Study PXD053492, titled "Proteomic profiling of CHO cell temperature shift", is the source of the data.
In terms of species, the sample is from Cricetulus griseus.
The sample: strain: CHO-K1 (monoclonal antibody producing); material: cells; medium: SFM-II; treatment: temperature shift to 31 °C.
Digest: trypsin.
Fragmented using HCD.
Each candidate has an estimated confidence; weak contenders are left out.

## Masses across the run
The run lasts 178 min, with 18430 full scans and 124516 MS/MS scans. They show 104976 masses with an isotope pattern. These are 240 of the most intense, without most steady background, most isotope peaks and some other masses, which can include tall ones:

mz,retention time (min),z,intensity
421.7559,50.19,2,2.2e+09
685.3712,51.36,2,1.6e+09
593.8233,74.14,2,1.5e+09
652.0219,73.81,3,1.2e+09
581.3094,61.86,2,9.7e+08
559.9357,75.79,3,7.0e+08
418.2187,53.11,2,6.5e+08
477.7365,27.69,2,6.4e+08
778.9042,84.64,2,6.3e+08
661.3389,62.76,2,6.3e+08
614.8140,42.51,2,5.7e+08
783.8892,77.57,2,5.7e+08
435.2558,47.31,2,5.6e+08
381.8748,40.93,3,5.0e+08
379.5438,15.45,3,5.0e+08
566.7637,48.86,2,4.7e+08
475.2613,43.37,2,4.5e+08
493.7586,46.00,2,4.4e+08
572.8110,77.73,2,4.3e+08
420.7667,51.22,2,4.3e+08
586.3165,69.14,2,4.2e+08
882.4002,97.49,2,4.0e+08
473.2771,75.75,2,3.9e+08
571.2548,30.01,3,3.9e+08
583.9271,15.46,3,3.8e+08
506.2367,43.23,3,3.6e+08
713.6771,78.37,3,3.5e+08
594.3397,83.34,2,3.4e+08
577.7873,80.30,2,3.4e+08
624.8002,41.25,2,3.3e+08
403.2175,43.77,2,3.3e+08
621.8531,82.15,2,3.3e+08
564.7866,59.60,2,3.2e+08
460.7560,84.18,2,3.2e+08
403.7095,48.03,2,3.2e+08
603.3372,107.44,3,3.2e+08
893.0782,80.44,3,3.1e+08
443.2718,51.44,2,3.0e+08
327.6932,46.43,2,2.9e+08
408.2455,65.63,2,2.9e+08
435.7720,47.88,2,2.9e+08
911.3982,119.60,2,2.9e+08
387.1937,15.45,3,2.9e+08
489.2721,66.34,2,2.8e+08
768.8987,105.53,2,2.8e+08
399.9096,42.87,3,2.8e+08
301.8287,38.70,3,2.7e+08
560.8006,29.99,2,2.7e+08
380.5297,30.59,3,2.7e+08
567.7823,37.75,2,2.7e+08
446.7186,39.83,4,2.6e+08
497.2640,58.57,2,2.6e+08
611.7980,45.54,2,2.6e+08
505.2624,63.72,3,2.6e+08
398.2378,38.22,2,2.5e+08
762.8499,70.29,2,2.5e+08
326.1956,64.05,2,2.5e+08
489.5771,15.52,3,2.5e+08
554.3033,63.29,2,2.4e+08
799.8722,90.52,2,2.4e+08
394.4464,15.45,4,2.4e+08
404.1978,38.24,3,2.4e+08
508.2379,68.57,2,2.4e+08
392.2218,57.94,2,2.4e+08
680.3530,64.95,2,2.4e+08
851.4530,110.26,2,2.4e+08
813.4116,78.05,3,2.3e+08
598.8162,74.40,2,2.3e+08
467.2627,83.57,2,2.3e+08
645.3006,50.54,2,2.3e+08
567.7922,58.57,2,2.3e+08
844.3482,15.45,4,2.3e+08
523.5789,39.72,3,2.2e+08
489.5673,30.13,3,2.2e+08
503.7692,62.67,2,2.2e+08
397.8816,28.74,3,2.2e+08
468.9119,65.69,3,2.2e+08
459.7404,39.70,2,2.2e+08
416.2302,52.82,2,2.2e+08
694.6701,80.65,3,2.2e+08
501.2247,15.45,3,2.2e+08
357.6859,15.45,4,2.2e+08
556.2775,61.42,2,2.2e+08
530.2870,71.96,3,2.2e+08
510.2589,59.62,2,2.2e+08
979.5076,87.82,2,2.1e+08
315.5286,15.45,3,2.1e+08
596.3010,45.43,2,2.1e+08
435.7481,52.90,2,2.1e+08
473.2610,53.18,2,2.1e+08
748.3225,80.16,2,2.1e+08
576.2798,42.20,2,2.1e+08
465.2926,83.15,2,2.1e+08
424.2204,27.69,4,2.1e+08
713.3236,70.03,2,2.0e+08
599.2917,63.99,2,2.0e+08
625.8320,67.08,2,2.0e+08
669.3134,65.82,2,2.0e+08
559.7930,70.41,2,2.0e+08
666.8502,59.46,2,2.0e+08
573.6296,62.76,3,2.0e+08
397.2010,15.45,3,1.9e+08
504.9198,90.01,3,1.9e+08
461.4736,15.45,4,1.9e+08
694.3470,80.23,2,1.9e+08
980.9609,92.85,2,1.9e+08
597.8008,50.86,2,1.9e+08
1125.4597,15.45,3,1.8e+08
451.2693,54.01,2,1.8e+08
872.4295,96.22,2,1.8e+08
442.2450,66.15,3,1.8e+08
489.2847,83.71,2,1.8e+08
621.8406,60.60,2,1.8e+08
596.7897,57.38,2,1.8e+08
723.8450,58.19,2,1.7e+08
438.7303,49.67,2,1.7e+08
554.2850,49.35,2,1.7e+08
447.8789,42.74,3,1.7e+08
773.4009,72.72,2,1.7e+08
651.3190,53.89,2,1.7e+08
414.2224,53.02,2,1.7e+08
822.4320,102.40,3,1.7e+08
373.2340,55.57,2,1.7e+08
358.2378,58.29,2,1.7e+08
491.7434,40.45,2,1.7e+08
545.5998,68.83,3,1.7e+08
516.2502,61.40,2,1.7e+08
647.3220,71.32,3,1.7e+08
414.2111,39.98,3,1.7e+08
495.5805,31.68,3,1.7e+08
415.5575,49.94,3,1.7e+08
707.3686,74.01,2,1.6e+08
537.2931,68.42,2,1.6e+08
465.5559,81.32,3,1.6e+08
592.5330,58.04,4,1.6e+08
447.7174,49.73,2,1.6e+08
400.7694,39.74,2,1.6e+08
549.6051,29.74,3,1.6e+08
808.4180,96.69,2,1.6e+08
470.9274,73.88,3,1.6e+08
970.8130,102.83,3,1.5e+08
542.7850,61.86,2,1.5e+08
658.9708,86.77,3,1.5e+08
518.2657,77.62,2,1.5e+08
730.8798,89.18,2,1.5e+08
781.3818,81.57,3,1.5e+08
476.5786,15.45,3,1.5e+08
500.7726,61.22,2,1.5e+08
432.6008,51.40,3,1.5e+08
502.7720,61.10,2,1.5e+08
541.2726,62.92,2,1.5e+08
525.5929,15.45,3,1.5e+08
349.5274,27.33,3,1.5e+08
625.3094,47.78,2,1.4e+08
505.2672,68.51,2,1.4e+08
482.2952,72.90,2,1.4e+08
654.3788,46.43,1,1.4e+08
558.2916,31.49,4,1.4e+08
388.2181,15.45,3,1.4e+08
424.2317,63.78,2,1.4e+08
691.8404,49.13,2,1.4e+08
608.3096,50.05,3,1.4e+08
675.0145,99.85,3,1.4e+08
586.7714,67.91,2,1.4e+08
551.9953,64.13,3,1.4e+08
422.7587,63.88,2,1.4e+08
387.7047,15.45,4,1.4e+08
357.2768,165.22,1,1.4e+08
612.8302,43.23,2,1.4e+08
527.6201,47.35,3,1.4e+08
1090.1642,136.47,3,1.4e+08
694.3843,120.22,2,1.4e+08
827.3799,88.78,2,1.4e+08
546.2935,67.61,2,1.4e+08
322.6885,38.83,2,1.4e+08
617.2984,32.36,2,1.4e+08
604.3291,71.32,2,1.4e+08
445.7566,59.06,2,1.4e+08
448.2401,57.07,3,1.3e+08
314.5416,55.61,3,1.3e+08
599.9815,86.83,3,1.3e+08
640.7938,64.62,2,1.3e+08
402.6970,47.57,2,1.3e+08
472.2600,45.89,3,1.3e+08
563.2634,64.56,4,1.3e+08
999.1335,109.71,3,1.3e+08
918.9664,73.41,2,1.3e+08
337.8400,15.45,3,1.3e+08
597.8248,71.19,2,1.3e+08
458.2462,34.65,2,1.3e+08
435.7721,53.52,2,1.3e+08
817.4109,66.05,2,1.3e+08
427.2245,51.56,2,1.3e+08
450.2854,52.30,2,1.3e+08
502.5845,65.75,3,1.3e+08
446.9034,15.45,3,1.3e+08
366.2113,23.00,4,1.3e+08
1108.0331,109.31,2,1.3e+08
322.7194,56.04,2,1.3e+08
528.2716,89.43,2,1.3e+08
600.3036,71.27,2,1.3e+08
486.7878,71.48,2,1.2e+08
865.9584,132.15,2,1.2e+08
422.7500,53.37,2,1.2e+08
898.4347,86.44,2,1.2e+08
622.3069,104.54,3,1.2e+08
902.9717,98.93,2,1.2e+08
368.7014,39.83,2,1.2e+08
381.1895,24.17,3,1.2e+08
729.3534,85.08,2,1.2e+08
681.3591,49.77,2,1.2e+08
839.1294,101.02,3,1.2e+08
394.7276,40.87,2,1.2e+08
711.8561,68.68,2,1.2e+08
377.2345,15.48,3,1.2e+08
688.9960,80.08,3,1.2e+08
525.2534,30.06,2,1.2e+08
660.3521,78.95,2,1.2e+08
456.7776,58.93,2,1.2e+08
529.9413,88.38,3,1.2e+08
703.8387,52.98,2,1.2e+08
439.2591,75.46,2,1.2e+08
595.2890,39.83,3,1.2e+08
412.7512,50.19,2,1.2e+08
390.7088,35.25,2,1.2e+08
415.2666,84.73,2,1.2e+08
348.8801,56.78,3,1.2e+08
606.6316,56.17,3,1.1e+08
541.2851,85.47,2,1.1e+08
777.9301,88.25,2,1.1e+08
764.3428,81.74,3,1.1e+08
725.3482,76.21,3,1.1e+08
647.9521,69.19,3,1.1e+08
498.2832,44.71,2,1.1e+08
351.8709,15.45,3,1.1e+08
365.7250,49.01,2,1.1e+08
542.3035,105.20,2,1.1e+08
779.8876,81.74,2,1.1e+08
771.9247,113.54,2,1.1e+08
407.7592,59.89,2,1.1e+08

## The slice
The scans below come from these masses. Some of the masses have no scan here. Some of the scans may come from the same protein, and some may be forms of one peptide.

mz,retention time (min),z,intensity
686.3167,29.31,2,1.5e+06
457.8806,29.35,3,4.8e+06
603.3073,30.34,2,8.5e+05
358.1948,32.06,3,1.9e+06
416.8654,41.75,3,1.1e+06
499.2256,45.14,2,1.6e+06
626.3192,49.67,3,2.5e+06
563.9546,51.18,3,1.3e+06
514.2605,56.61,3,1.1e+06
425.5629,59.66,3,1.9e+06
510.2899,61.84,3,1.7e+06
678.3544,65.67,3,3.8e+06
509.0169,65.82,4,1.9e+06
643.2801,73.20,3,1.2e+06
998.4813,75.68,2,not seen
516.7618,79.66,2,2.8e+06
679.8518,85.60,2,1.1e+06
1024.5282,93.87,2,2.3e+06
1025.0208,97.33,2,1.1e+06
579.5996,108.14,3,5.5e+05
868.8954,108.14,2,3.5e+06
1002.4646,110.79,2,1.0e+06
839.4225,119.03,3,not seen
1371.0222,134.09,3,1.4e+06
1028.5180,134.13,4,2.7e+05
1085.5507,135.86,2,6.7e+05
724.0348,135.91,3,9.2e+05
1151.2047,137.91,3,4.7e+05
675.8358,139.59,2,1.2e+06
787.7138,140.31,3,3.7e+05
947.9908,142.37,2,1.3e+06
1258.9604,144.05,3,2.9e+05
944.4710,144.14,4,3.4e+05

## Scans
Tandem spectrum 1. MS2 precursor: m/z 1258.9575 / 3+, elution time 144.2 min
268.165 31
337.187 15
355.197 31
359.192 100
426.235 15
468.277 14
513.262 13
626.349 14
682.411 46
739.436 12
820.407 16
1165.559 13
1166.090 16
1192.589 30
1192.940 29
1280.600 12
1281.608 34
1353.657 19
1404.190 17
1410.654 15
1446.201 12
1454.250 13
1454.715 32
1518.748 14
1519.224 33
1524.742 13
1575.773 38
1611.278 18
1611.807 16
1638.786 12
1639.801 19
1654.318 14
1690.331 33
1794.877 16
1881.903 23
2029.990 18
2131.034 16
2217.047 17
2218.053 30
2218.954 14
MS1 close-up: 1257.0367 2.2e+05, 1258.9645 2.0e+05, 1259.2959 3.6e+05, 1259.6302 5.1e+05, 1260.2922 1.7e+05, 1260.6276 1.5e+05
Fragment ions: y3 at 359.19 | y6 at 682.41 | y12 at 1281.61 | y13 at 1410.65 | y15 at 1638.79 | y17 at 1794.88 | y18 at 1881.90 | y21 at 2217.05 | y22^2 at 1165.56 | y28^2 at 1518.75 | y31^2 at 1654.32 | b5 at 468.28 | b7 at 626.35 | b8 at 739.44 | int. PVA at 268.17 | int. SPVA at 355.20 | int. PVASA at 426.24 | y15 M+1 at 1639.80 | y21 M+1 at 2218.05
Proposed peptide: ISPVASALETTFEVISTFSGVDLEGGTC(+57.02)SHPLIPDK
How sure: 0.90
Also possible: none

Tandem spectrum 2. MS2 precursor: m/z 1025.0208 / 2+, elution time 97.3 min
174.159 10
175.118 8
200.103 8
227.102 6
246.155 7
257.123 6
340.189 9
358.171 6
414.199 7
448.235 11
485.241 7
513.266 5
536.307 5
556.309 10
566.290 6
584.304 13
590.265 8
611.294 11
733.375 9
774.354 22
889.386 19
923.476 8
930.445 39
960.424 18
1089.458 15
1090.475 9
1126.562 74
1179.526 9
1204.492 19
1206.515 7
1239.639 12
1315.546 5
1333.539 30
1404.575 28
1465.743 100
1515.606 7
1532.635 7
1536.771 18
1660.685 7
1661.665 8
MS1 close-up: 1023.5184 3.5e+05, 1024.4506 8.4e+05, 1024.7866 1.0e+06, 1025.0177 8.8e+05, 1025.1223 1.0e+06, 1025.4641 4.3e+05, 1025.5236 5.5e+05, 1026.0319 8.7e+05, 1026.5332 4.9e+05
Fragment ions: y1 at 175.12 | y10 at 930.45 | y12 at 1126.56 | y13 at 1239.64 | y15 at 1465.74 | y15^2 at 733.38 | y16 at 1536.77 | b6 at 513.27 | b7 at 584.30 | b10 at 923.48 | b7-H2O at 566.29 | a7 at 556.31 | int. GAA at 200.10 | int. PE at 227.10 | int. PELPV at 536.31
Proposed peptide: GIVN(+0.98)GAAPELPVPTGGPMAGSR
How sure: 0.85
Also possible: none

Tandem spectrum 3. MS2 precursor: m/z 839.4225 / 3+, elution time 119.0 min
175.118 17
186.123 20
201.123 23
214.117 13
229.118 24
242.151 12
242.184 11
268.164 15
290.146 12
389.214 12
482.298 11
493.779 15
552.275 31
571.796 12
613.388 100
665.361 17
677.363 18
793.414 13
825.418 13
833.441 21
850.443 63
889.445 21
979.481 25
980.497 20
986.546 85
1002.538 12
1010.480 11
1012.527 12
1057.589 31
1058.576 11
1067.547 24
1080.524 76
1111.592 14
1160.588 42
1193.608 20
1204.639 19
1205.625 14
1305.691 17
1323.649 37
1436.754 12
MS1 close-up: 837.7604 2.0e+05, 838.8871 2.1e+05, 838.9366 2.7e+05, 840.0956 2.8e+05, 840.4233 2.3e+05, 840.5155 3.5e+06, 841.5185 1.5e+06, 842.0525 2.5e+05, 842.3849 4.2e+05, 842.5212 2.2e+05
Fragment ions: y1 at 175.12 | y2 at 290.15 | y3 at 389.21 | y4 at 552.28 | y5 at 665.36 | y6 at 793.41 | y7 at 850.44 | y8 at 979.48 | y9 at 1080.52 | y10 at 1193.61 | b2 at 229.12 | b6 at 677.36 | b8 at 889.45 | b9 at 1002.54 | b11 at 1160.59 | b12 at 1323.65 | b13 at 1436.75 | b11-H2O^2 at 571.80 | a2 at 201.12 | int. QI at 242.15
Proposed peptide: DITHPIPDLTGYITEGQIYVDR
How sure: 0.99
Also possible: none

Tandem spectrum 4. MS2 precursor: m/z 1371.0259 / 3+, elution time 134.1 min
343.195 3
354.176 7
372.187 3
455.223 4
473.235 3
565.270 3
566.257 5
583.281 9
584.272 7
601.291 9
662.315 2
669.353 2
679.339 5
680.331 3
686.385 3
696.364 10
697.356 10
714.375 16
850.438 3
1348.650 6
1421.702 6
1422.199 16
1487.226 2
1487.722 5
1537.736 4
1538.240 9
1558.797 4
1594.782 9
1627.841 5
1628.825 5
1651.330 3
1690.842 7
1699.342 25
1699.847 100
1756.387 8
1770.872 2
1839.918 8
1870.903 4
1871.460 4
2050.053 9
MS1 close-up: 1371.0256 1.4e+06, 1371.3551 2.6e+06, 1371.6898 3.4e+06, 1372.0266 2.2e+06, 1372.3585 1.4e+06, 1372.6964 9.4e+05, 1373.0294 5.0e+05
Fragment ions: y7 at 850.44 | y14 at 1627.84 | y16 at 1839.92 | y18 at 2050.05 | y25^2 at 1421.70 | y26^2 at 1487.23 | y27^2 at 1537.74 | y30^2 at 1699.34 | b4 at 372.19 | b5 at 473.24 | b6 at 601.29 | b7 at 714.38 | y30-NH3^2 at 1690.84 | b4-H2O at 354.18 | b5-H2O at 455.22 | b6-H2O at 583.28 | b6-NH3 at 584.27 | b7-H2O at 696.36 | b7-NH3 at 697.36 | b31-NH3^2 at 1651.33 | a7 at 686.39 | int. ITQ at 343.20 | y25^2 M+1 at 1422.20 | y26^2 M+1 at 1487.72 | y27^2 M+1 at 1538.24
Proposed peptide: NGSITQIPILTMPNDDITHPIPDLTGYITEGQIYVDR
How sure: 0.90
Also possible: none

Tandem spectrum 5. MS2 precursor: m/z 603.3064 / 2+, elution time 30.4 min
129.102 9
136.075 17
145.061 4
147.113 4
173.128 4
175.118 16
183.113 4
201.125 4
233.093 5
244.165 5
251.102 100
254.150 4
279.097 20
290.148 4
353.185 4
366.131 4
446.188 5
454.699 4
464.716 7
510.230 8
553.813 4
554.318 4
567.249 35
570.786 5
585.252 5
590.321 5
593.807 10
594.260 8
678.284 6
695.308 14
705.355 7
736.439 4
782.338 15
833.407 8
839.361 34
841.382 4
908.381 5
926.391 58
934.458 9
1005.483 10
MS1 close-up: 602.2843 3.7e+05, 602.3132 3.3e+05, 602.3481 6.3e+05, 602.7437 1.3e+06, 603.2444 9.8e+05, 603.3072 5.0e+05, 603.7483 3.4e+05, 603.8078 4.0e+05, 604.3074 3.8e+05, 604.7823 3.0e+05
Fragment ions: y1 at 175.12 | y5 at 590.32 | y6 at 705.36 | y6^2 at 353.19 | y7 at 833.41 | y8 at 934.46 | y9 at 1005.48 | b2 at 201.13 | b2-H2O at 183.11 | b3-H2O at 254.15 | a2 at 173.13 | a3 at 244.17
Proposed peptide: VTATQDSTNLR
How sure: 0.99
Also possible: none
Likely co-fragmented peptide: DYSGSQGGYDR, 2+, precursor 602.74. Ions: b2 at 279.10 | y2 at 290.15 | b3 at 366.13 | y4 at 510.23 | y5 at 567.25 | y6 at 695.31 | y7 at 782.34 | y8 at 839.36 | y9 at 926.39

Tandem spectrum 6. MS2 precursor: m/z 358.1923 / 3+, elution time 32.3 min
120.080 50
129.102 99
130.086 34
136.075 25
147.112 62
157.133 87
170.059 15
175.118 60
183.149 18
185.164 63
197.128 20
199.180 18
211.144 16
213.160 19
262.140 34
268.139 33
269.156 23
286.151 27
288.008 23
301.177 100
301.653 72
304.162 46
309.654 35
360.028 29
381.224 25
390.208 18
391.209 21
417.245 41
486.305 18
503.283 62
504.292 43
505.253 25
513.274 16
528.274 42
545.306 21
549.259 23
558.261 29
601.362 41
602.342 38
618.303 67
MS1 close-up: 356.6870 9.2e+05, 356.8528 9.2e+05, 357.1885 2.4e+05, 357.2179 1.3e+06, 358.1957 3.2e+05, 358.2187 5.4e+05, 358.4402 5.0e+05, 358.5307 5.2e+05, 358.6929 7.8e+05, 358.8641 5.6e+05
Fragment ions: y1 at 175.12 | y2 at 304.16 | y3 at 417.25 | y4 at 545.31 | b2 at 286.15 | b4 at 528.27 | b2-H2O at 268.14 | b3-H2O at 381.22
Proposed peptide: ERLEQLER
How sure: 0.90
Also possible: none

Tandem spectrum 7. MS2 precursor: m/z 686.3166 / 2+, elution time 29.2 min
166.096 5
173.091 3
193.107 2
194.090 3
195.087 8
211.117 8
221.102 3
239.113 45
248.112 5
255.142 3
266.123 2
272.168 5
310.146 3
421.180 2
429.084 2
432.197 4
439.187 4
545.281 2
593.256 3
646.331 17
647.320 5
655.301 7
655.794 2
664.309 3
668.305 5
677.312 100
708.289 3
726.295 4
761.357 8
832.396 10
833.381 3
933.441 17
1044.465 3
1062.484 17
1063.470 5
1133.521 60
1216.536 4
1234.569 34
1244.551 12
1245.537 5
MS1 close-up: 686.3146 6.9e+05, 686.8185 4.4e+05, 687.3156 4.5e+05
Fragment ions: y2 at 272.17 | y3 at 432.20 | y4 at 545.28 | y5 at 646.33 | y6 at 761.36 | y7 at 832.40 | y8 at 933.44 | y9 at 1062.48 | y10 at 1133.52 | y11 at 1234.57 | b2 at 239.11 | b3 at 310.15 | b4 at 439.19 | b7 at 726.30 | y2-NH3 at 255.14 | y9-H2O at 1044.47 | b2-H2O at 221.10 | b4-H2O at 421.18 | b6-H2O at 593.26 | b7-H2O at 708.29 | a2 at 211.12 | p-H2O^2 at 677.31 | int. TA at 173.09
Proposed peptide: HTAETADTLC(+57.02)PR
How sure: 0.99
Also possible: none

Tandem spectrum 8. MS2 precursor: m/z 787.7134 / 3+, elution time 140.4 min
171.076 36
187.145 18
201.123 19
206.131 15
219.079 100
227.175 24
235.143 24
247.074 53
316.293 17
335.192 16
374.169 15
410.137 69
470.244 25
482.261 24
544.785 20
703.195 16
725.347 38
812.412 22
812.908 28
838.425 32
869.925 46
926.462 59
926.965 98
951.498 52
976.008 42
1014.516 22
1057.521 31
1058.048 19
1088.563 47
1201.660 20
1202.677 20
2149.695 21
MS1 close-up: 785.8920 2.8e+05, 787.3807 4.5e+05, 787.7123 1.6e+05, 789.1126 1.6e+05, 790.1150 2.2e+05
Fragment ions: y3 at 335.19 | y4 at 482.26 | y6 at 725.35 | y7 at 838.43 | y8 at 951.50 | y9 at 1088.56 | y9^2 at 544.79 | y10 at 1201.66 | y13^2 at 812.41 | y14^2 at 869.93 | y15^2 at 926.46 | y16^2 at 976.01 | y17^2 at 1057.52 | b2 at 247.07 | b3 at 410.14 | a2 at 219.08 | int. LI at 227.18 | y13^2 M+1 at 812.91 | y15^2 M+1 at 926.97
Proposed peptide: DMYVIDQYMLHLIQDFSTK isolated at M+1
How sure: 0.99
Also possible: none

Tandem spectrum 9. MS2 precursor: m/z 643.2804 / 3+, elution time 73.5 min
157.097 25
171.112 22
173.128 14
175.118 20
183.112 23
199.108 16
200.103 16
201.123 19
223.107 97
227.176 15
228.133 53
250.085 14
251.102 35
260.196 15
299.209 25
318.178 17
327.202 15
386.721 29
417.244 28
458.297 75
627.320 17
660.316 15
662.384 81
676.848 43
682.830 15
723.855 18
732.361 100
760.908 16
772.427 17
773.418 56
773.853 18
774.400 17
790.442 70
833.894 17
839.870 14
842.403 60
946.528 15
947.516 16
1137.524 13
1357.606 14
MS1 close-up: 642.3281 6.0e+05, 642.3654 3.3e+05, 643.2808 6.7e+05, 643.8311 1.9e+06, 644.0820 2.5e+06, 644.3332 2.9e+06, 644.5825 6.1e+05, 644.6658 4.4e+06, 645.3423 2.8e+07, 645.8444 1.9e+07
Fragment ions: y6 at 660.32 | y14^2 at 773.85 | b2 at 251.10 | a2 at 223.11
Proposed peptide: SYMAQMDQELAHTSMGK
How sure: 0.60
Also possible: none
Likely co-fragmented peptide: VGAVDADKHQSLGGQYGVQGFPTIK, 4+, precursor 643.83. Ions: b2 at 157.10 | b3 at 228.13 | y2 at 260.20 | b4 at 327.20 | y4 at 458.30 | y6 at 662.38 | y7 at 790.44

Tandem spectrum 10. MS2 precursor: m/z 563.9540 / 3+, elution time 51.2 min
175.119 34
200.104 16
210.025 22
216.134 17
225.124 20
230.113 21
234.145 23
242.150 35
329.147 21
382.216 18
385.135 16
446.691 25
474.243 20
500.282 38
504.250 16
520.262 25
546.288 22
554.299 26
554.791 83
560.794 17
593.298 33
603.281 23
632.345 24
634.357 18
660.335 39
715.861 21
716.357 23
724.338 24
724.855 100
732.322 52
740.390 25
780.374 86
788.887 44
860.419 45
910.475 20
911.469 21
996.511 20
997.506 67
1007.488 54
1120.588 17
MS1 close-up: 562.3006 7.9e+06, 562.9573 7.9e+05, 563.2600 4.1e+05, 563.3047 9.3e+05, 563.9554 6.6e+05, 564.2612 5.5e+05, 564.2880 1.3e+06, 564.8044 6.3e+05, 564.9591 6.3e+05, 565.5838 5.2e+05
Fragment ions: y1 at 175.12 | y4 at 474.24 | y5 at 603.28 | y6 at 732.32 | y7 at 860.42 | y8 at 1007.49 | y8^2 at 504.25 | y9 at 1120.59 | y9^2 at 560.79 | y11^2 at 660.34 | y12^2 at 724.86 | y13^2 at 788.89 | b2 at 242.15 | y12-H2O^2 at 715.86 | y12-NH3^2 at 716.36 | y13-NH3^2 at 780.37 | b2-NH3 at 225.12 | int. AQ at 200.10 | int. QEA at 329.15
Proposed peptide: LQEAQLFKEEGNQR
How sure: 0.99
Also possible: none

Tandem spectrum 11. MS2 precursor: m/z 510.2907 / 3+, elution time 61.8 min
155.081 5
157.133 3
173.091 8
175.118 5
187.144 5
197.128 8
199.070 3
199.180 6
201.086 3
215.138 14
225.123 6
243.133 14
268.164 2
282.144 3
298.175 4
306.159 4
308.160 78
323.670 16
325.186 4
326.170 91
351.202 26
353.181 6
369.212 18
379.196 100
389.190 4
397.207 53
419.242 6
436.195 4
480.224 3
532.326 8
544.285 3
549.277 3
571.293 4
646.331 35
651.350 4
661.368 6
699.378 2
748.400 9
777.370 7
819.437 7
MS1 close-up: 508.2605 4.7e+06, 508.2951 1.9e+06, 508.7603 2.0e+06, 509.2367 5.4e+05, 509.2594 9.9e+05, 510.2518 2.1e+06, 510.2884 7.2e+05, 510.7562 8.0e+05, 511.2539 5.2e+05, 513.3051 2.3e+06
Fragment ions: none
Proposed peptide: unidentified

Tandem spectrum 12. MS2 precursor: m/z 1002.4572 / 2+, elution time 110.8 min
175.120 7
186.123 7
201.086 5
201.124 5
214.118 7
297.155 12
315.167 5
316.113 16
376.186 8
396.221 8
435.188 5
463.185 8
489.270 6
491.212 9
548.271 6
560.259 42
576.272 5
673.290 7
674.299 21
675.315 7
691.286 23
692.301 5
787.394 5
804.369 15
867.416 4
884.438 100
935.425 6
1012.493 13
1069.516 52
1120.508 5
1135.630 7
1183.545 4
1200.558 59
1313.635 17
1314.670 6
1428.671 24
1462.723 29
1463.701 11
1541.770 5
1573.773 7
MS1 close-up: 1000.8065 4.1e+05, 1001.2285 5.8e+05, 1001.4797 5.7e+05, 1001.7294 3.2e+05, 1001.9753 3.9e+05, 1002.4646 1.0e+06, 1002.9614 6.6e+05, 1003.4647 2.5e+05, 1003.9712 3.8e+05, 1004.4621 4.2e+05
Fragment ions: y1 at 175.12 | y4 at 560.26 | y5 at 674.30 | y6 at 787.39 | y7 at 884.44 | y8 at 1012.49 | y9 at 1069.52 | y10 at 1200.56 | y11 at 1313.64 | y12 at 1428.67 | y13 at 1541.77 | b2 at 201.09 | b3 at 316.11 | b4 at 463.19 | b5 at 576.27 | b6 at 691.29 | b7 at 804.37 | b8 at 935.43 | b10 at 1120.51 | y7-NH3 at 867.42 | y10-NH3 at 1183.55 | b6-H2O at 673.29 | a4 at 435.19 | a5 at 548.27 | int. DFL at 376.19 | int. GQPI at 396.22 | int. FLDI at 489.27 | int. DFLD at 491.21
Proposed peptide: AEDFLDIMGQPINPQC(+57.02)R
How sure: 0.90
Also possible: none

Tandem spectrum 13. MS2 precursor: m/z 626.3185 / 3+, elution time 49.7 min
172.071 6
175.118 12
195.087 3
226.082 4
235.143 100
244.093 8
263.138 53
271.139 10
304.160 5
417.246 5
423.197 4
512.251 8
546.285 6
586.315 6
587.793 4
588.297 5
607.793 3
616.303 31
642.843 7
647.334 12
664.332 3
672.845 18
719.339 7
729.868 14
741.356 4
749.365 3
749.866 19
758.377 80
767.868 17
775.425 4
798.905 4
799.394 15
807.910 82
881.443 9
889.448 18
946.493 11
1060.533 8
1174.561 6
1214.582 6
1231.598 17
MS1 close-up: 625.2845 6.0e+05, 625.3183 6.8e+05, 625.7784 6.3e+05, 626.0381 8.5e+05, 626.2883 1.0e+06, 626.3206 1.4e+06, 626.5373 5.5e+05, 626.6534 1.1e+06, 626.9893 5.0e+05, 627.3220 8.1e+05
Fragment ions: y1 at 175.12 | y2 at 304.16 | y3 at 417.25 | y4 at 546.29 | y5 at 647.33 | y6 at 775.43 | y8 at 946.49 | y9 at 1060.53 | y10^2 at 587.79 | y11 at 1231.60 | y11^2 at 616.30 | y12^2 at 672.85 | y13^2 at 729.87 | y14^2 at 758.38 | y15^2 at 807.91 | y16^2 at 889.45 | b2 at 263.14 | y11-NH3 at 1214.58 | y11-NH3^2 at 607.79 | y12-NH3^2 at 664.33 | y14-H2O^2 at 749.37 | y14-NH3^2 at 749.87 | y15-H2O^2 at 798.91 | a2 at 235.14 | int. GN at 172.07 | int. VGN at 271.14 | y10^2 M+1 at 588.30
Proposed peptide: VYVGNLGNNGNKTELER
How sure: 0.99
Also possible: none

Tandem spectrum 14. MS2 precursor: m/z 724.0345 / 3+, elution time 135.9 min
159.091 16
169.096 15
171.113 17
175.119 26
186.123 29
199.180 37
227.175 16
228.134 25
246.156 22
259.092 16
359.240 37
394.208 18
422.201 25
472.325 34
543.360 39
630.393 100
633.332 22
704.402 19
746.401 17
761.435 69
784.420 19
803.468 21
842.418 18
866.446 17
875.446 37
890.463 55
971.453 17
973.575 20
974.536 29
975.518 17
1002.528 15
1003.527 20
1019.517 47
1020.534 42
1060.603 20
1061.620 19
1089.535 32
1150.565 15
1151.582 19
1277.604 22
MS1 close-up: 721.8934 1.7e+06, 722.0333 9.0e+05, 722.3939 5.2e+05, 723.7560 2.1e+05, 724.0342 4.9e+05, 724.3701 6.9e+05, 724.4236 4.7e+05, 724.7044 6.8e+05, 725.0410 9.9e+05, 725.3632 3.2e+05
Fragment ions: y1 at 175.12 | y2 at 246.16 | y3 at 359.24 | y4 at 472.33 | y5 at 543.36 | y6 at 630.39 | y7 at 761.44 | y8 at 890.46 | y9 at 1019.52 | y10 at 1150.57 | y17^2 at 866.45 | b12 at 1020.53 | b13 at 1151.58 | b5-NH3 at 422.20 | b12-H2O at 1002.53 | b12-NH3 at 1003.53 | int. LG at 171.11 | int. LL-CO at 199.18 | int. LL at 227.18 | int. LGG at 228.13 | int. EE at 259.09
Proposed peptide: GNGPLPLGGSGLMEEMSALLAR
How sure: 0.99
Also possible: none

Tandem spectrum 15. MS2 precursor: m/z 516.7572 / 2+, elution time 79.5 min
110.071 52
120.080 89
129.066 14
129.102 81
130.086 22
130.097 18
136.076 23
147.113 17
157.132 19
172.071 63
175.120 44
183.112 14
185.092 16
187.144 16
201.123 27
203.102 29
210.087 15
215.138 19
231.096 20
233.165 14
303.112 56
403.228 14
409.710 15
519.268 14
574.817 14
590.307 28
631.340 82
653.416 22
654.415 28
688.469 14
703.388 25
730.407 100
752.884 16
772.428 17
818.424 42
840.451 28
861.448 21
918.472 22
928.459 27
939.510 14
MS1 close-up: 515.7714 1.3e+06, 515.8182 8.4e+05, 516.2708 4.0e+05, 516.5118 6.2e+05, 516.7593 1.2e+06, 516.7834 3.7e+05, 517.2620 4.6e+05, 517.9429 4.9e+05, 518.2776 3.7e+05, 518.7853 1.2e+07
Fragment ions: y1 at 175.12 | y3 at 403.23 | y5 at 631.34 | y6 at 730.41 | y7 at 861.45 | y8 at 918.47 | b2 at 172.07 | b3 at 303.11
Proposed peptide: NGMVDLLDR
How sure: 0.99
Also possible: none

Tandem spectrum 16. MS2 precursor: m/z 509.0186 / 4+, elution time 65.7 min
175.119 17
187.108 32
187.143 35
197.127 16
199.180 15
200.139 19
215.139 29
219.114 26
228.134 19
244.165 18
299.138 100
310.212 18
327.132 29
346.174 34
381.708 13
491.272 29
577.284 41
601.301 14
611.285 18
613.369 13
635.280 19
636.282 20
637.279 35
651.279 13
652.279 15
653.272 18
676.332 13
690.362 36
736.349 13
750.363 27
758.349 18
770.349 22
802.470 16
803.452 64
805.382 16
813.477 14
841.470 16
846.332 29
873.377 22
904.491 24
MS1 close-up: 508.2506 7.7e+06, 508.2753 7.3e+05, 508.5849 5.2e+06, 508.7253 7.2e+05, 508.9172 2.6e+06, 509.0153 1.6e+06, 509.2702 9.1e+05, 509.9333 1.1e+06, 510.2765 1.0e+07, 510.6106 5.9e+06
Fragment ions: y7 at 841.47 | b5 at 637.28 | b6 at 750.36
Proposed peptide: TKDEYLINSQTIEHITK
How sure: 0.60
Also possible: none

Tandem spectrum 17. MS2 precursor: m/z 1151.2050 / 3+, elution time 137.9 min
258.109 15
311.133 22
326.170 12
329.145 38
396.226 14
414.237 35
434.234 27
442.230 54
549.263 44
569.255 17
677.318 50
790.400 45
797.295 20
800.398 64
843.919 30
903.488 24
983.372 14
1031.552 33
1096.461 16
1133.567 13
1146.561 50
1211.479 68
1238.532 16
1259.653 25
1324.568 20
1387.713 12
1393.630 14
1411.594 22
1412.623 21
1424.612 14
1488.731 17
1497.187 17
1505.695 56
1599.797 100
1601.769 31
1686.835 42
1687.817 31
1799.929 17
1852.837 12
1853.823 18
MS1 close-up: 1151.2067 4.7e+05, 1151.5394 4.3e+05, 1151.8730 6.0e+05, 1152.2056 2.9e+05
Fragment ions: y4 at 434.23 | y5 at 549.26 | y6 at 677.32 | y7 at 790.40 | y8 at 903.49 | y9 at 1031.55 | y10 at 1146.56 | y11 at 1259.65 | y12 at 1387.71 | y14 at 1599.80 | y14^2 at 800.40 | y15 at 1686.84 | y15^2 at 843.92 | y16 at 1799.93 | y26^2 at 1505.70 | b3 at 258.11 | b4 at 329.15 | b5 at 442.23 | b12 at 1238.53 | b13 at 1424.61 | b17 at 1852.84 | y26-NH3^2 at 1497.19 | b4-H2O at 311.13 | a5 at 414.24 | int. PDQLD at 569.26
Proposed peptide: EGAALPPEDDDQWLDLSPDQLDQLLQDTTGR
How sure: 0.99
Also possible: none

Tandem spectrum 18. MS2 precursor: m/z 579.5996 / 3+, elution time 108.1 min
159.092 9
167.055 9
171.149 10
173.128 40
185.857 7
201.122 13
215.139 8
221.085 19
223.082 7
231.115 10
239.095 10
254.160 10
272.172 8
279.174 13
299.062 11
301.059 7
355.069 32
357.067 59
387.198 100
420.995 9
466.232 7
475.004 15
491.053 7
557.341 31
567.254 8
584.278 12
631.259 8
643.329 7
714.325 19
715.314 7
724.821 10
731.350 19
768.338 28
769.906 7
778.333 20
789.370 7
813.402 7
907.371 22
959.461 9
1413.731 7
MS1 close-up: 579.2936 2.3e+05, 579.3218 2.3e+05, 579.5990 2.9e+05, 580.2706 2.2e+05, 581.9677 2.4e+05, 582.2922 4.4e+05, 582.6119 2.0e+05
Fragment ions: y3 at 387.20 | y5 at 631.26 | y6 at 778.33 | y7 at 907.37 | b6 at 584.28 | b7 at 731.35 | b9 at 959.46 | b6-NH3 at 567.25 | b7-NH3 at 714.33 | b8-NH3 at 813.40
Proposed peptide: NPPGFAFVEFEDPRD
How sure: 0.90
Also possible: none

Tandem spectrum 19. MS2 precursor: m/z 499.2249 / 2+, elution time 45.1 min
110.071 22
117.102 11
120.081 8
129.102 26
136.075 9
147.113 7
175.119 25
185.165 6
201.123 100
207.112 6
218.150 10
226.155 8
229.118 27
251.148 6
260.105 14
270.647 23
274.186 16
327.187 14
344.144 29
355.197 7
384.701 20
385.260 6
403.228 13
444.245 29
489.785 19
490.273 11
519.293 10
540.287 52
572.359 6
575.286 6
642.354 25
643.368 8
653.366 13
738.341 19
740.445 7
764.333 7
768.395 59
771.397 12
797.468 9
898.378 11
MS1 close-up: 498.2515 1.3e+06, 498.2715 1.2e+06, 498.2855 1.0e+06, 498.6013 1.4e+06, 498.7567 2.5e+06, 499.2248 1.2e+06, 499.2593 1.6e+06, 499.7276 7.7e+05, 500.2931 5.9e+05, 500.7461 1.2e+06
Fragment ions: y1 at 147.11 | y2 at 218.15 | y4 at 444.25 | y5 at 575.29 | y6 at 738.34 | y7 at 898.38 | b2 at 260.11 | y1-H2O at 129.10 | y2-NH3 at 201.12 | imm(Y) at 136.08
Proposed peptide: VC(+57.02)YMPEAK
How sure: 0.99
Also possible: none

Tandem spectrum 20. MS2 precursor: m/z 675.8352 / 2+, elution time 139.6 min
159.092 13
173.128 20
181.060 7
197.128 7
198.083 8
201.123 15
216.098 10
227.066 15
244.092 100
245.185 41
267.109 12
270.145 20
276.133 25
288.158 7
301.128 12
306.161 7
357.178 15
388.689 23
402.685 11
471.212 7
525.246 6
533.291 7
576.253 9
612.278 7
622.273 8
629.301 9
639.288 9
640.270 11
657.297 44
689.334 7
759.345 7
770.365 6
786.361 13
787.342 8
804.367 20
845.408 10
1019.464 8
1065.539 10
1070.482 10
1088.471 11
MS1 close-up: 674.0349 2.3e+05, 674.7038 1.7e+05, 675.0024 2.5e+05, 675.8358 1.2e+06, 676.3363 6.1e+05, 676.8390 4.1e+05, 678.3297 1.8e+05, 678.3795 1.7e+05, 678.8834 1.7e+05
Fragment ions: y2 at 245.19 | b2 at 244.09 | b3 at 357.18 | b5 at 471.21 | b6 at 657.30 | b7 at 804.37 | b9 at 1019.46 | b2-NH3 at 227.07 | b6-H2O at 639.29 | b6-NH3 at 640.27 | b7-H2O at 786.36 | b7-NH3 at 787.34 | b10-H2O at 1088.47 | a2 at 216.10 | a6 at 629.30 | int. SL-CO at 173.13 | int. SL at 201.12 | int. FQ at 276.13 | int. GGW at 301.13 | imm(W) at 159.09
Proposed peptide: DQLGGWFQSSLL
How sure: 0.99
Also possible: none

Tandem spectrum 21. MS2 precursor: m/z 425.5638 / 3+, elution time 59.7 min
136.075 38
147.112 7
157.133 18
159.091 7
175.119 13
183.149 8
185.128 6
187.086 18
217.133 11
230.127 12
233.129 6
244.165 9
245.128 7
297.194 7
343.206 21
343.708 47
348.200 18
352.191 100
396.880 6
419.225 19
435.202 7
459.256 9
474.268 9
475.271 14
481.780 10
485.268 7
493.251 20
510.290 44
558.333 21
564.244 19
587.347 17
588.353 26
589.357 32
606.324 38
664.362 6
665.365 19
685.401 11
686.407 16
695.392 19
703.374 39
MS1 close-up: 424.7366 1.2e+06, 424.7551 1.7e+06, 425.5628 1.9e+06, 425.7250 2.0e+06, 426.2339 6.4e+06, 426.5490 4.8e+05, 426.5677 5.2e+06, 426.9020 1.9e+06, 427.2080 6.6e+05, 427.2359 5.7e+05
Fragment ions: y1 at 175.12 | y3 at 435.20 | y4 at 564.24 | b4 at 485.27
Proposed peptide: LKQDILEEMR
How sure: 0.90
Also possible: none

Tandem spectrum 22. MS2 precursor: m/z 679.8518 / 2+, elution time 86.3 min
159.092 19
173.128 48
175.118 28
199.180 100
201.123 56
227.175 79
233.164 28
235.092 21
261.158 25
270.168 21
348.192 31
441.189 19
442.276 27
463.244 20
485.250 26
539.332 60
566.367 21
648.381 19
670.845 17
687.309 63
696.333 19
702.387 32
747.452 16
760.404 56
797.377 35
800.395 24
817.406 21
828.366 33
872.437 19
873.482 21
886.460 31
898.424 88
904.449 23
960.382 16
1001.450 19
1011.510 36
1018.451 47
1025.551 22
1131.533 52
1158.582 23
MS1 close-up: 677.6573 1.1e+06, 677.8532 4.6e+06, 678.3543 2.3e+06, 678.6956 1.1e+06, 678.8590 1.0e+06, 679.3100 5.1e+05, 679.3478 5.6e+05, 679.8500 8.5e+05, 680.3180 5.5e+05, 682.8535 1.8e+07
Fragment ions: y1 at 175.12 | y6 at 696.33 | y7 at 797.38 | y8 at 898.42 | y9 at 1011.51 | y10 at 1158.58 | b2 at 201.12 | b3 at 348.19 | a2 at 173.13 | p-H2O^2 at 670.85
Proposed peptide: SLFITTYSDVGR
How sure: 0.99
Also possible: none

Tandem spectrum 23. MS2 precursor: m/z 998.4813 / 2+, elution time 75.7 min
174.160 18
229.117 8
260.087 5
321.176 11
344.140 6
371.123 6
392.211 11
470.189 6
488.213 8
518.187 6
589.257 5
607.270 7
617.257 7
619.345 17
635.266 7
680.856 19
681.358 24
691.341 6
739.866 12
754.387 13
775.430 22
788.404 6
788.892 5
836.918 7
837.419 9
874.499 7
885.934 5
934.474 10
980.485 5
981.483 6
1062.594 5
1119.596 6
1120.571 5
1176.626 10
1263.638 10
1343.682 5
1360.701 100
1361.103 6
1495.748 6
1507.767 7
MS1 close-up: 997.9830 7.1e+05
Fragment ions: y3 at 321.18 | y4 at 392.21 | y6 at 619.35 | y8 at 775.43 | y9 at 874.50 | y12 at 1119.60 | y13 at 1176.63 | y14 at 1263.64 | y15 at 1360.70 | y15^2 at 680.86 | y16 at 1507.77 | y16^2 at 754.39 | b2 at 229.12 | b3 at 344.14 | b6 at 635.27 | y15-NH3 at 1343.68 | y17-H2O^2 at 788.89 | b5-H2O at 470.19 | b6-H2O at 617.26 | a6 at 607.27 | int. DGS at 260.09 | y15^2 M+1 at 681.36
Proposed peptide: VEDGSFPSGGSTVGVNLASSK isolated at M+1
How sure: 0.99
Also possible: none

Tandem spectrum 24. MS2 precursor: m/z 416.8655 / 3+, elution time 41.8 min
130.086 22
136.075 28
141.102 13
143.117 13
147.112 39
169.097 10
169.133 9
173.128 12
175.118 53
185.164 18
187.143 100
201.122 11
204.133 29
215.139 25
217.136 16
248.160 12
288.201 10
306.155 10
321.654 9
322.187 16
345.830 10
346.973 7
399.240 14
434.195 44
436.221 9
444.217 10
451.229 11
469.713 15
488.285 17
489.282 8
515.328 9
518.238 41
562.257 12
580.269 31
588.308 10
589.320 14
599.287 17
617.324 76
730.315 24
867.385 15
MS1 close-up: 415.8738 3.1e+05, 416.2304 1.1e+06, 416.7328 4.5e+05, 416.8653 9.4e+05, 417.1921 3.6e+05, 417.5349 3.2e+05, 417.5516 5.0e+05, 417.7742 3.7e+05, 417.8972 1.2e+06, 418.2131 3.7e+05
Fragment ions: y1 at 147.11 | y2 at 248.16 | y4 at 436.22 | y5 at 599.29 | y7 at 867.39 | y7^2 at 434.20 | y8^2 at 469.71 | y9^2 at 518.24 | y9^3 at 345.83 | y1-NH3 at 130.09 | int. PAH at 306.16 | imm(Y) at 136.08
Proposed peptide: GGVPAHMYGMTK
How sure: 0.99
Also possible: none

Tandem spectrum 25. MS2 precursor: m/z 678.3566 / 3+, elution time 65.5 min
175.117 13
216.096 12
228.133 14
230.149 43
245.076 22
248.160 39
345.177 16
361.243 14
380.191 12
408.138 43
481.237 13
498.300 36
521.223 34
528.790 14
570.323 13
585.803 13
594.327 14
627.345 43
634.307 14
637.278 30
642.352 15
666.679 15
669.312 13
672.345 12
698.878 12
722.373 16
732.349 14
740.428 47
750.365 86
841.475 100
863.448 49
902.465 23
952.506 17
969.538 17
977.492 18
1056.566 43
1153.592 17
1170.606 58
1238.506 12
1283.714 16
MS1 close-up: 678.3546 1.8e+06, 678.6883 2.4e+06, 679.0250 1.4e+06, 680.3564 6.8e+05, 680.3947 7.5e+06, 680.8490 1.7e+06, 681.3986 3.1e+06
Fragment ions: y2 at 248.16 | y3 at 361.24 | y4 at 498.30 | y5 at 627.35 | y6 at 740.43 | y7 at 841.48 | y8 at 969.54 | y9 at 1056.57 | y9^2 at 528.79 | y10 at 1170.61 | y10^2 at 585.80 | y11^2 at 642.35 | y15^2 at 902.47 | b2 at 230.15 | b3 at 345.18 | b5 at 637.28 | b6 at 750.37 | b7 at 863.45 | b8 at 977.49 | y8-NH3 at 952.51 | y10-NH3 at 1153.59 | b6-H2O at 732.35 | a6 at 722.37 | p-H2O^3 at 672.35 | int. SQ at 216.10 | int. IN at 228.13 | int. DE at 245.08 | int. IEH at 380.19 | int. DEY at 408.14 | int. TIEH at 481.24 | int. DEYL at 521.22
Proposed peptide: TKDEYLINSQTIEHITK
How sure: 0.99
Also possible: none

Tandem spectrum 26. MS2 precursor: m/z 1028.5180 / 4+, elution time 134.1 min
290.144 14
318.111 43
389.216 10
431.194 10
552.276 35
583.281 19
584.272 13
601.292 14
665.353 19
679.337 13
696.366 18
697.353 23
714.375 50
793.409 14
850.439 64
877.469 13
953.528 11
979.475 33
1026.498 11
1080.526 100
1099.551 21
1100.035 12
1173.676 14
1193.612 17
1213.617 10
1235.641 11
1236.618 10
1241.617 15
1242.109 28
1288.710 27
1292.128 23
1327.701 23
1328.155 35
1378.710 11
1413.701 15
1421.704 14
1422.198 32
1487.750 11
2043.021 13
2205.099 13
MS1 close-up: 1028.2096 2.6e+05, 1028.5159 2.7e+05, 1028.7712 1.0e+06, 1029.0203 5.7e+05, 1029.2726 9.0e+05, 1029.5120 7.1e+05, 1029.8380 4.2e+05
The same neutral mass as scan 4, at another charge and at about the same time. The peaks in common include scan 4's b6, b7, y7 and y25^2.
Fragment ions: y2 at 290.14 | y3 at 389.22 | y4 at 552.28 | y5 at 665.35 | y6 at 793.41 | y7 at 850.44 | y8 at 979.48 | y9 at 1080.53 | y10 at 1193.61 | y12 at 1413.70 | y25^2 at 1421.70 | y32^3 at 1213.62 | b6 at 601.29 | b7 at 714.38 | b6-H2O at 583.28 | b6-NH3 at 584.27 | b7-H2O at 696.37 | b7-NH3 at 697.35 | y25^2 M+1 at 1422.20
Proposed peptide: NGSITQIPILTMPNDDITHPIPDLTGYITEGQIYVDR
How sure: 0.90
Also possible: none

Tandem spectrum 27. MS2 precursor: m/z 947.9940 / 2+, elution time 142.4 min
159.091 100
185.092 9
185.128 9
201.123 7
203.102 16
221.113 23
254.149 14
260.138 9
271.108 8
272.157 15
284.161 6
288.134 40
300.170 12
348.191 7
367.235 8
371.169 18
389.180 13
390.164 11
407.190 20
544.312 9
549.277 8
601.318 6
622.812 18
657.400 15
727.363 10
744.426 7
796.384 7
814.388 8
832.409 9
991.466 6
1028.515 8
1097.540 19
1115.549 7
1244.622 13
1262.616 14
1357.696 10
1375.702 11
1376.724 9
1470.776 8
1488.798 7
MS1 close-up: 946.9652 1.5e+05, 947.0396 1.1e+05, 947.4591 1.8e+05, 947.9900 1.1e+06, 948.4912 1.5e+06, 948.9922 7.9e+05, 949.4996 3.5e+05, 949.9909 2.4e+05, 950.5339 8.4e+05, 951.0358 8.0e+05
Fragment ions: y2 at 221.11 | y3 at 407.19 | b2 at 185.13 | b3 at 272.16 | b6 at 601.32 | b9 at 832.41 | b11 at 1028.52 | b12 at 1115.55 | b13 at 1262.62 | b14 at 1375.70 | b15 at 1488.80 | y2-H2O at 203.10 | y3-H2O at 389.18 | b3-H2O at 254.15 | b4-H2O at 367.24 | b8-H2O at 727.36 | b9-H2O at 814.39 | b12-H2O at 1097.54 | b13-H2O at 1244.62 | b14-H2O at 1357.70 | b15-H2O at 1470.78 | int. SP at 185.09 | int. SL at 201.12 | int. WT-CO at 260.14 | int. SPV at 284.16 | int. WT at 288.13 | int. IW at 300.17 | int. SFL at 348.19 | int. PVSFL at 544.31 | imm(W) at 159.09
Proposed peptide: LASLTDGSSPVSFLIWTT
How sure: 0.99
Also possible: none

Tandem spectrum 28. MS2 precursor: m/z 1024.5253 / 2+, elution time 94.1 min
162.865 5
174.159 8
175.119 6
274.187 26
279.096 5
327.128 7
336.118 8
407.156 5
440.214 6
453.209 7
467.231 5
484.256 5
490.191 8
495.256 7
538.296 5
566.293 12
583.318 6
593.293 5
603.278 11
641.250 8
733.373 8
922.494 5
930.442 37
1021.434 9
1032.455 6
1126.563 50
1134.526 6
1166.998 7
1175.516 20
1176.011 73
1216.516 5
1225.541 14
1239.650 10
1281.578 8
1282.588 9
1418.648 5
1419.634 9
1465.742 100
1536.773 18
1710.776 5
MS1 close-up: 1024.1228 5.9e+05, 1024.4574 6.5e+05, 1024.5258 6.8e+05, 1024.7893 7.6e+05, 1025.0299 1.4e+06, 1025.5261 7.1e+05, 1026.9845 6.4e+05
Against scan 2, the neutral mass is about 0.99 Da lighter. The peaks in common include scan 2's y1, y10, y12, y13, y15, y15^2 and y16. Moved by the same mass: that scan's b7 to 583.32, b10 to 922.49.
Fragment ions: y1 at 175.12 | y10 at 930.44 | y12 at 1126.56 | y13 at 1239.65 | y15 at 1465.74 | y15^2 at 733.37 | y16 at 1536.77 | b7 at 583.32 | b10 at 922.49 | b6-NH3 at 495.26 | b7-NH3 at 566.29
Proposed peptide: GIVNGAAPELPVPTGGPMAGSR
How sure: 0.90
Also possible: none
Likely co-fragmented peptide: YDGATIVPGDQGADYQHFIQQC(+57.02)TDDVR, 3+, precursor 1023.79. Ions: y2 at 274.19 | b2 at 279.10 | b3 at 336.12 | b4 at 407.16 | y8 at 1021.43 | y10 at 1281.58 | y11 at 1418.65

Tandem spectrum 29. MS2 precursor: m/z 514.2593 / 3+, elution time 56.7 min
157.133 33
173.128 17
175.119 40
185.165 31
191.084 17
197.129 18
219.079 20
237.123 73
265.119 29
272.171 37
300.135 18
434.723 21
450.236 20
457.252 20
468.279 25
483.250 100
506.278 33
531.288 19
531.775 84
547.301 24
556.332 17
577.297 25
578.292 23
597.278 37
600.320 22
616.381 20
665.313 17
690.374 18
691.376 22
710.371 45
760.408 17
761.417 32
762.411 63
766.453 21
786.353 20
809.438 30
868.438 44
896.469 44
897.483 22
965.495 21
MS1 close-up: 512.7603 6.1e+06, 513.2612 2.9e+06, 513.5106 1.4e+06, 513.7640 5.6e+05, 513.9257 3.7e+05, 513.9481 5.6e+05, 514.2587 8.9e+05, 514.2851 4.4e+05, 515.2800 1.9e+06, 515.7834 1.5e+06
Fragment ions: y1 at 175.12 | y4 at 547.30 | y7 at 868.44 | y7^2 at 434.72 | y8 at 965.50 | y8^2 at 483.25 | y9^2 at 531.78
Proposed peptide: SGYGLPPPSHPQFR isolated at M+1
How sure: 0.90
Also possible: none

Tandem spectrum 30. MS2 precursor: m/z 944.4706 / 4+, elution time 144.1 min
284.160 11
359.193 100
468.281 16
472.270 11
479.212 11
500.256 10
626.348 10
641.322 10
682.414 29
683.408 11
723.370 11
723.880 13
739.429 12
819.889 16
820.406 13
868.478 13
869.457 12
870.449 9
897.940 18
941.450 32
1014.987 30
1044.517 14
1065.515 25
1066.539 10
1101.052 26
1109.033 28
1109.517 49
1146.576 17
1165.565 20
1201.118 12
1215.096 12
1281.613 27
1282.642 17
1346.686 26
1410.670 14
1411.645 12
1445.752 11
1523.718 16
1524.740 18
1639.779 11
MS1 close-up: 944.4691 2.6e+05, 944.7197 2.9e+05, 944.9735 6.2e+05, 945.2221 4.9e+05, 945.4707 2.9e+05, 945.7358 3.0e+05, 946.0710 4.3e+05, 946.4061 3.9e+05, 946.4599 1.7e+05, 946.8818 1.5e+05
Same neutral mass as scan 1, in a different charge state and at about the same time. Shared peaks include that scan's b5, b7, b8, y3, y6, y12, y13 and y22^2.
Fragment ions: y3 at 359.19 | y4 at 472.27 | y6 at 682.41 | y9 at 1066.54 | y12 at 1281.61 | y12^2 at 641.32 | y13 at 1410.67 | y15^2 at 819.89 | y17^2 at 897.94 | y18^2 at 941.45 | y19^2 at 1014.99 | y20^2 at 1065.52 | y21^2 at 1109.03 | y22^2 at 1165.57 | y23^2 at 1215.10 | b5 at 468.28 | b7 at 626.35 | b8 at 739.43 | b9 at 868.48 | b13 at 1346.69 | b14 at 1445.75 | int. SPV at 284.16 | int. ETTF at 479.21
Proposed peptide: ISPVASALETTFEVISTFSGVDLEGGTC(+57.02)SHPLIPDK
How sure: 0.99
Also possible: none

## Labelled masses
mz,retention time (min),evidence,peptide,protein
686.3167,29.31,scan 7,HTAETADTLC(+57.02)PR,Iars2
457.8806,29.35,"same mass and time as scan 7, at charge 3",HTAETADTLC(+57.02)PR,Iars2
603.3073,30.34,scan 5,VTATQDSTNLR,Enah
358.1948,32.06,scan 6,ERLEQLER,Enah
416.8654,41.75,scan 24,GGVPAHMYGMTK,Ecd
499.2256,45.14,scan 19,VC(+57.02)YMPEAK,Iars2
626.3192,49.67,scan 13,VYVGNLGNNGNKTELER,Srsf3
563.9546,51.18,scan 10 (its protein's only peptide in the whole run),LQEAQLFKEEGNQR,Ttc9c (rests on one peptide)
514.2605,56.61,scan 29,SGYGLPPPSHPQFR isolated at M+1,Ecd
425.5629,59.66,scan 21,LKQDILEEMR,Enah
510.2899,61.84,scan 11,unassigned,-
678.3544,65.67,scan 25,TKDEYLINSQTIEHITK,Iars2
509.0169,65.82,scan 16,TKDEYLINSQTIEHITK (uncertain),"Iars2, if the peptide is right"
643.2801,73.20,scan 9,SYMAQMDQELAHTSMGK (uncertain),"Ecd, if the peptide is right"
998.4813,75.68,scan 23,VEDGSFPSGGSTVGVNLASSK isolated at M+1,Enah
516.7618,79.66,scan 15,NGMVDLLDR,Iars2
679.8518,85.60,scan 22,SLFITTYSDVGR,Fbxo3
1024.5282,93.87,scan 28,GIVNGAAPELPVPTGGPMAGSR,Atp6v1b2
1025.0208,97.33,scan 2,GIVN(+0.98)GAAPELPVPTGGPMAGSR,Atp6v1b2
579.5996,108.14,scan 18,NPPGFAFVEFEDPRD,Srsf3
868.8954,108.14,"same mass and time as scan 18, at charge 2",NPPGFAFVEFEDPRD,Srsf3
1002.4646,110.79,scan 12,AEDFLDIMGQPINPQC(+57.02)R,Atp6v1b2
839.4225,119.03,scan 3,DITHPIPDLTGYITEGQIYVDR,Atp6v1b2
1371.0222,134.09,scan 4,NGSITQIPILTMPNDDITHPIPDLTGYITEGQIYVDR,Atp6v1b2
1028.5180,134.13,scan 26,NGSITQIPILTMPNDDITHPIPDLTGYITEGQIYVDR,Atp6v1b2
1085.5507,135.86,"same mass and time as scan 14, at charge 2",GNGPLPLGGSGLMEEMSALLAR,Enah
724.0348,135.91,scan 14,GNGPLPLGGSGLMEEMSALLAR,Enah
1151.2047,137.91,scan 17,EGAALPPEDDDQWLDLSPDQLDQLLQDTTGR,Ecd
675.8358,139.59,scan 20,DQLGGWFQSSLL,Iars2
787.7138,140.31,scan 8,DMYVIDQYMLHLIQDFSTK isolated at M+1,Iars2
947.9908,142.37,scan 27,LASLTDGSSPVSFLIWTT,Iars2
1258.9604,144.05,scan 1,ISPVASALETTFEVISTFSGVDLEGGTC(+57.02)SHPLIPDK,Iars2
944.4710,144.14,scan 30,ISPVASALETTFEVISTFSGVDLEGGTC(+57.02)SHPLIPDK,Iars2

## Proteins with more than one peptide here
- Scans 1, 7, 8, 15, 19, 20, 25, 27 and 30: 8 peptides of Isoleucine--tRNA ligase, mitochondrial (Iars2, A0A8C2MXZ6). These scans cover residues 282-299, 310-317, 337-372, 508-516, 539-555, 626-637, 751-769 and 993-1004 of its 1012 residues. Scan 16 may belong here too.
- Scans 2, 3, 4, 12, 26 and 28: 4 peptides of Vacuolar proton pump subunit B (Atp6v1b2, A0A061IQ35). These scans cover residues 8-29, 147-163 and 345-381 of its 511 residues.
- Scans 5, 6, 14, 21 and 23: 5 peptides of Protein enabled homolog (Enah, A0A9J7G2B2). These scans cover residues 171-181, 287-294, 678-698, 704-725 and 808-817 of its 841 residues.
- Scans 13 and 18: 2 peptides of Serine/arginine-rich splicing factor 3 (Srsf3, A0A8C2M7D2). These scans cover residues 12-28 and 44-58 of its 164 residues.
- Scans 17, 24 and 29: 3 peptides of Ecdysoneless cell cycle regulator (Ecd, G3I2P4). These scans cover residues 69-80, 283-296 and 403-433 of its 640 residues. Scan 9 may belong here too.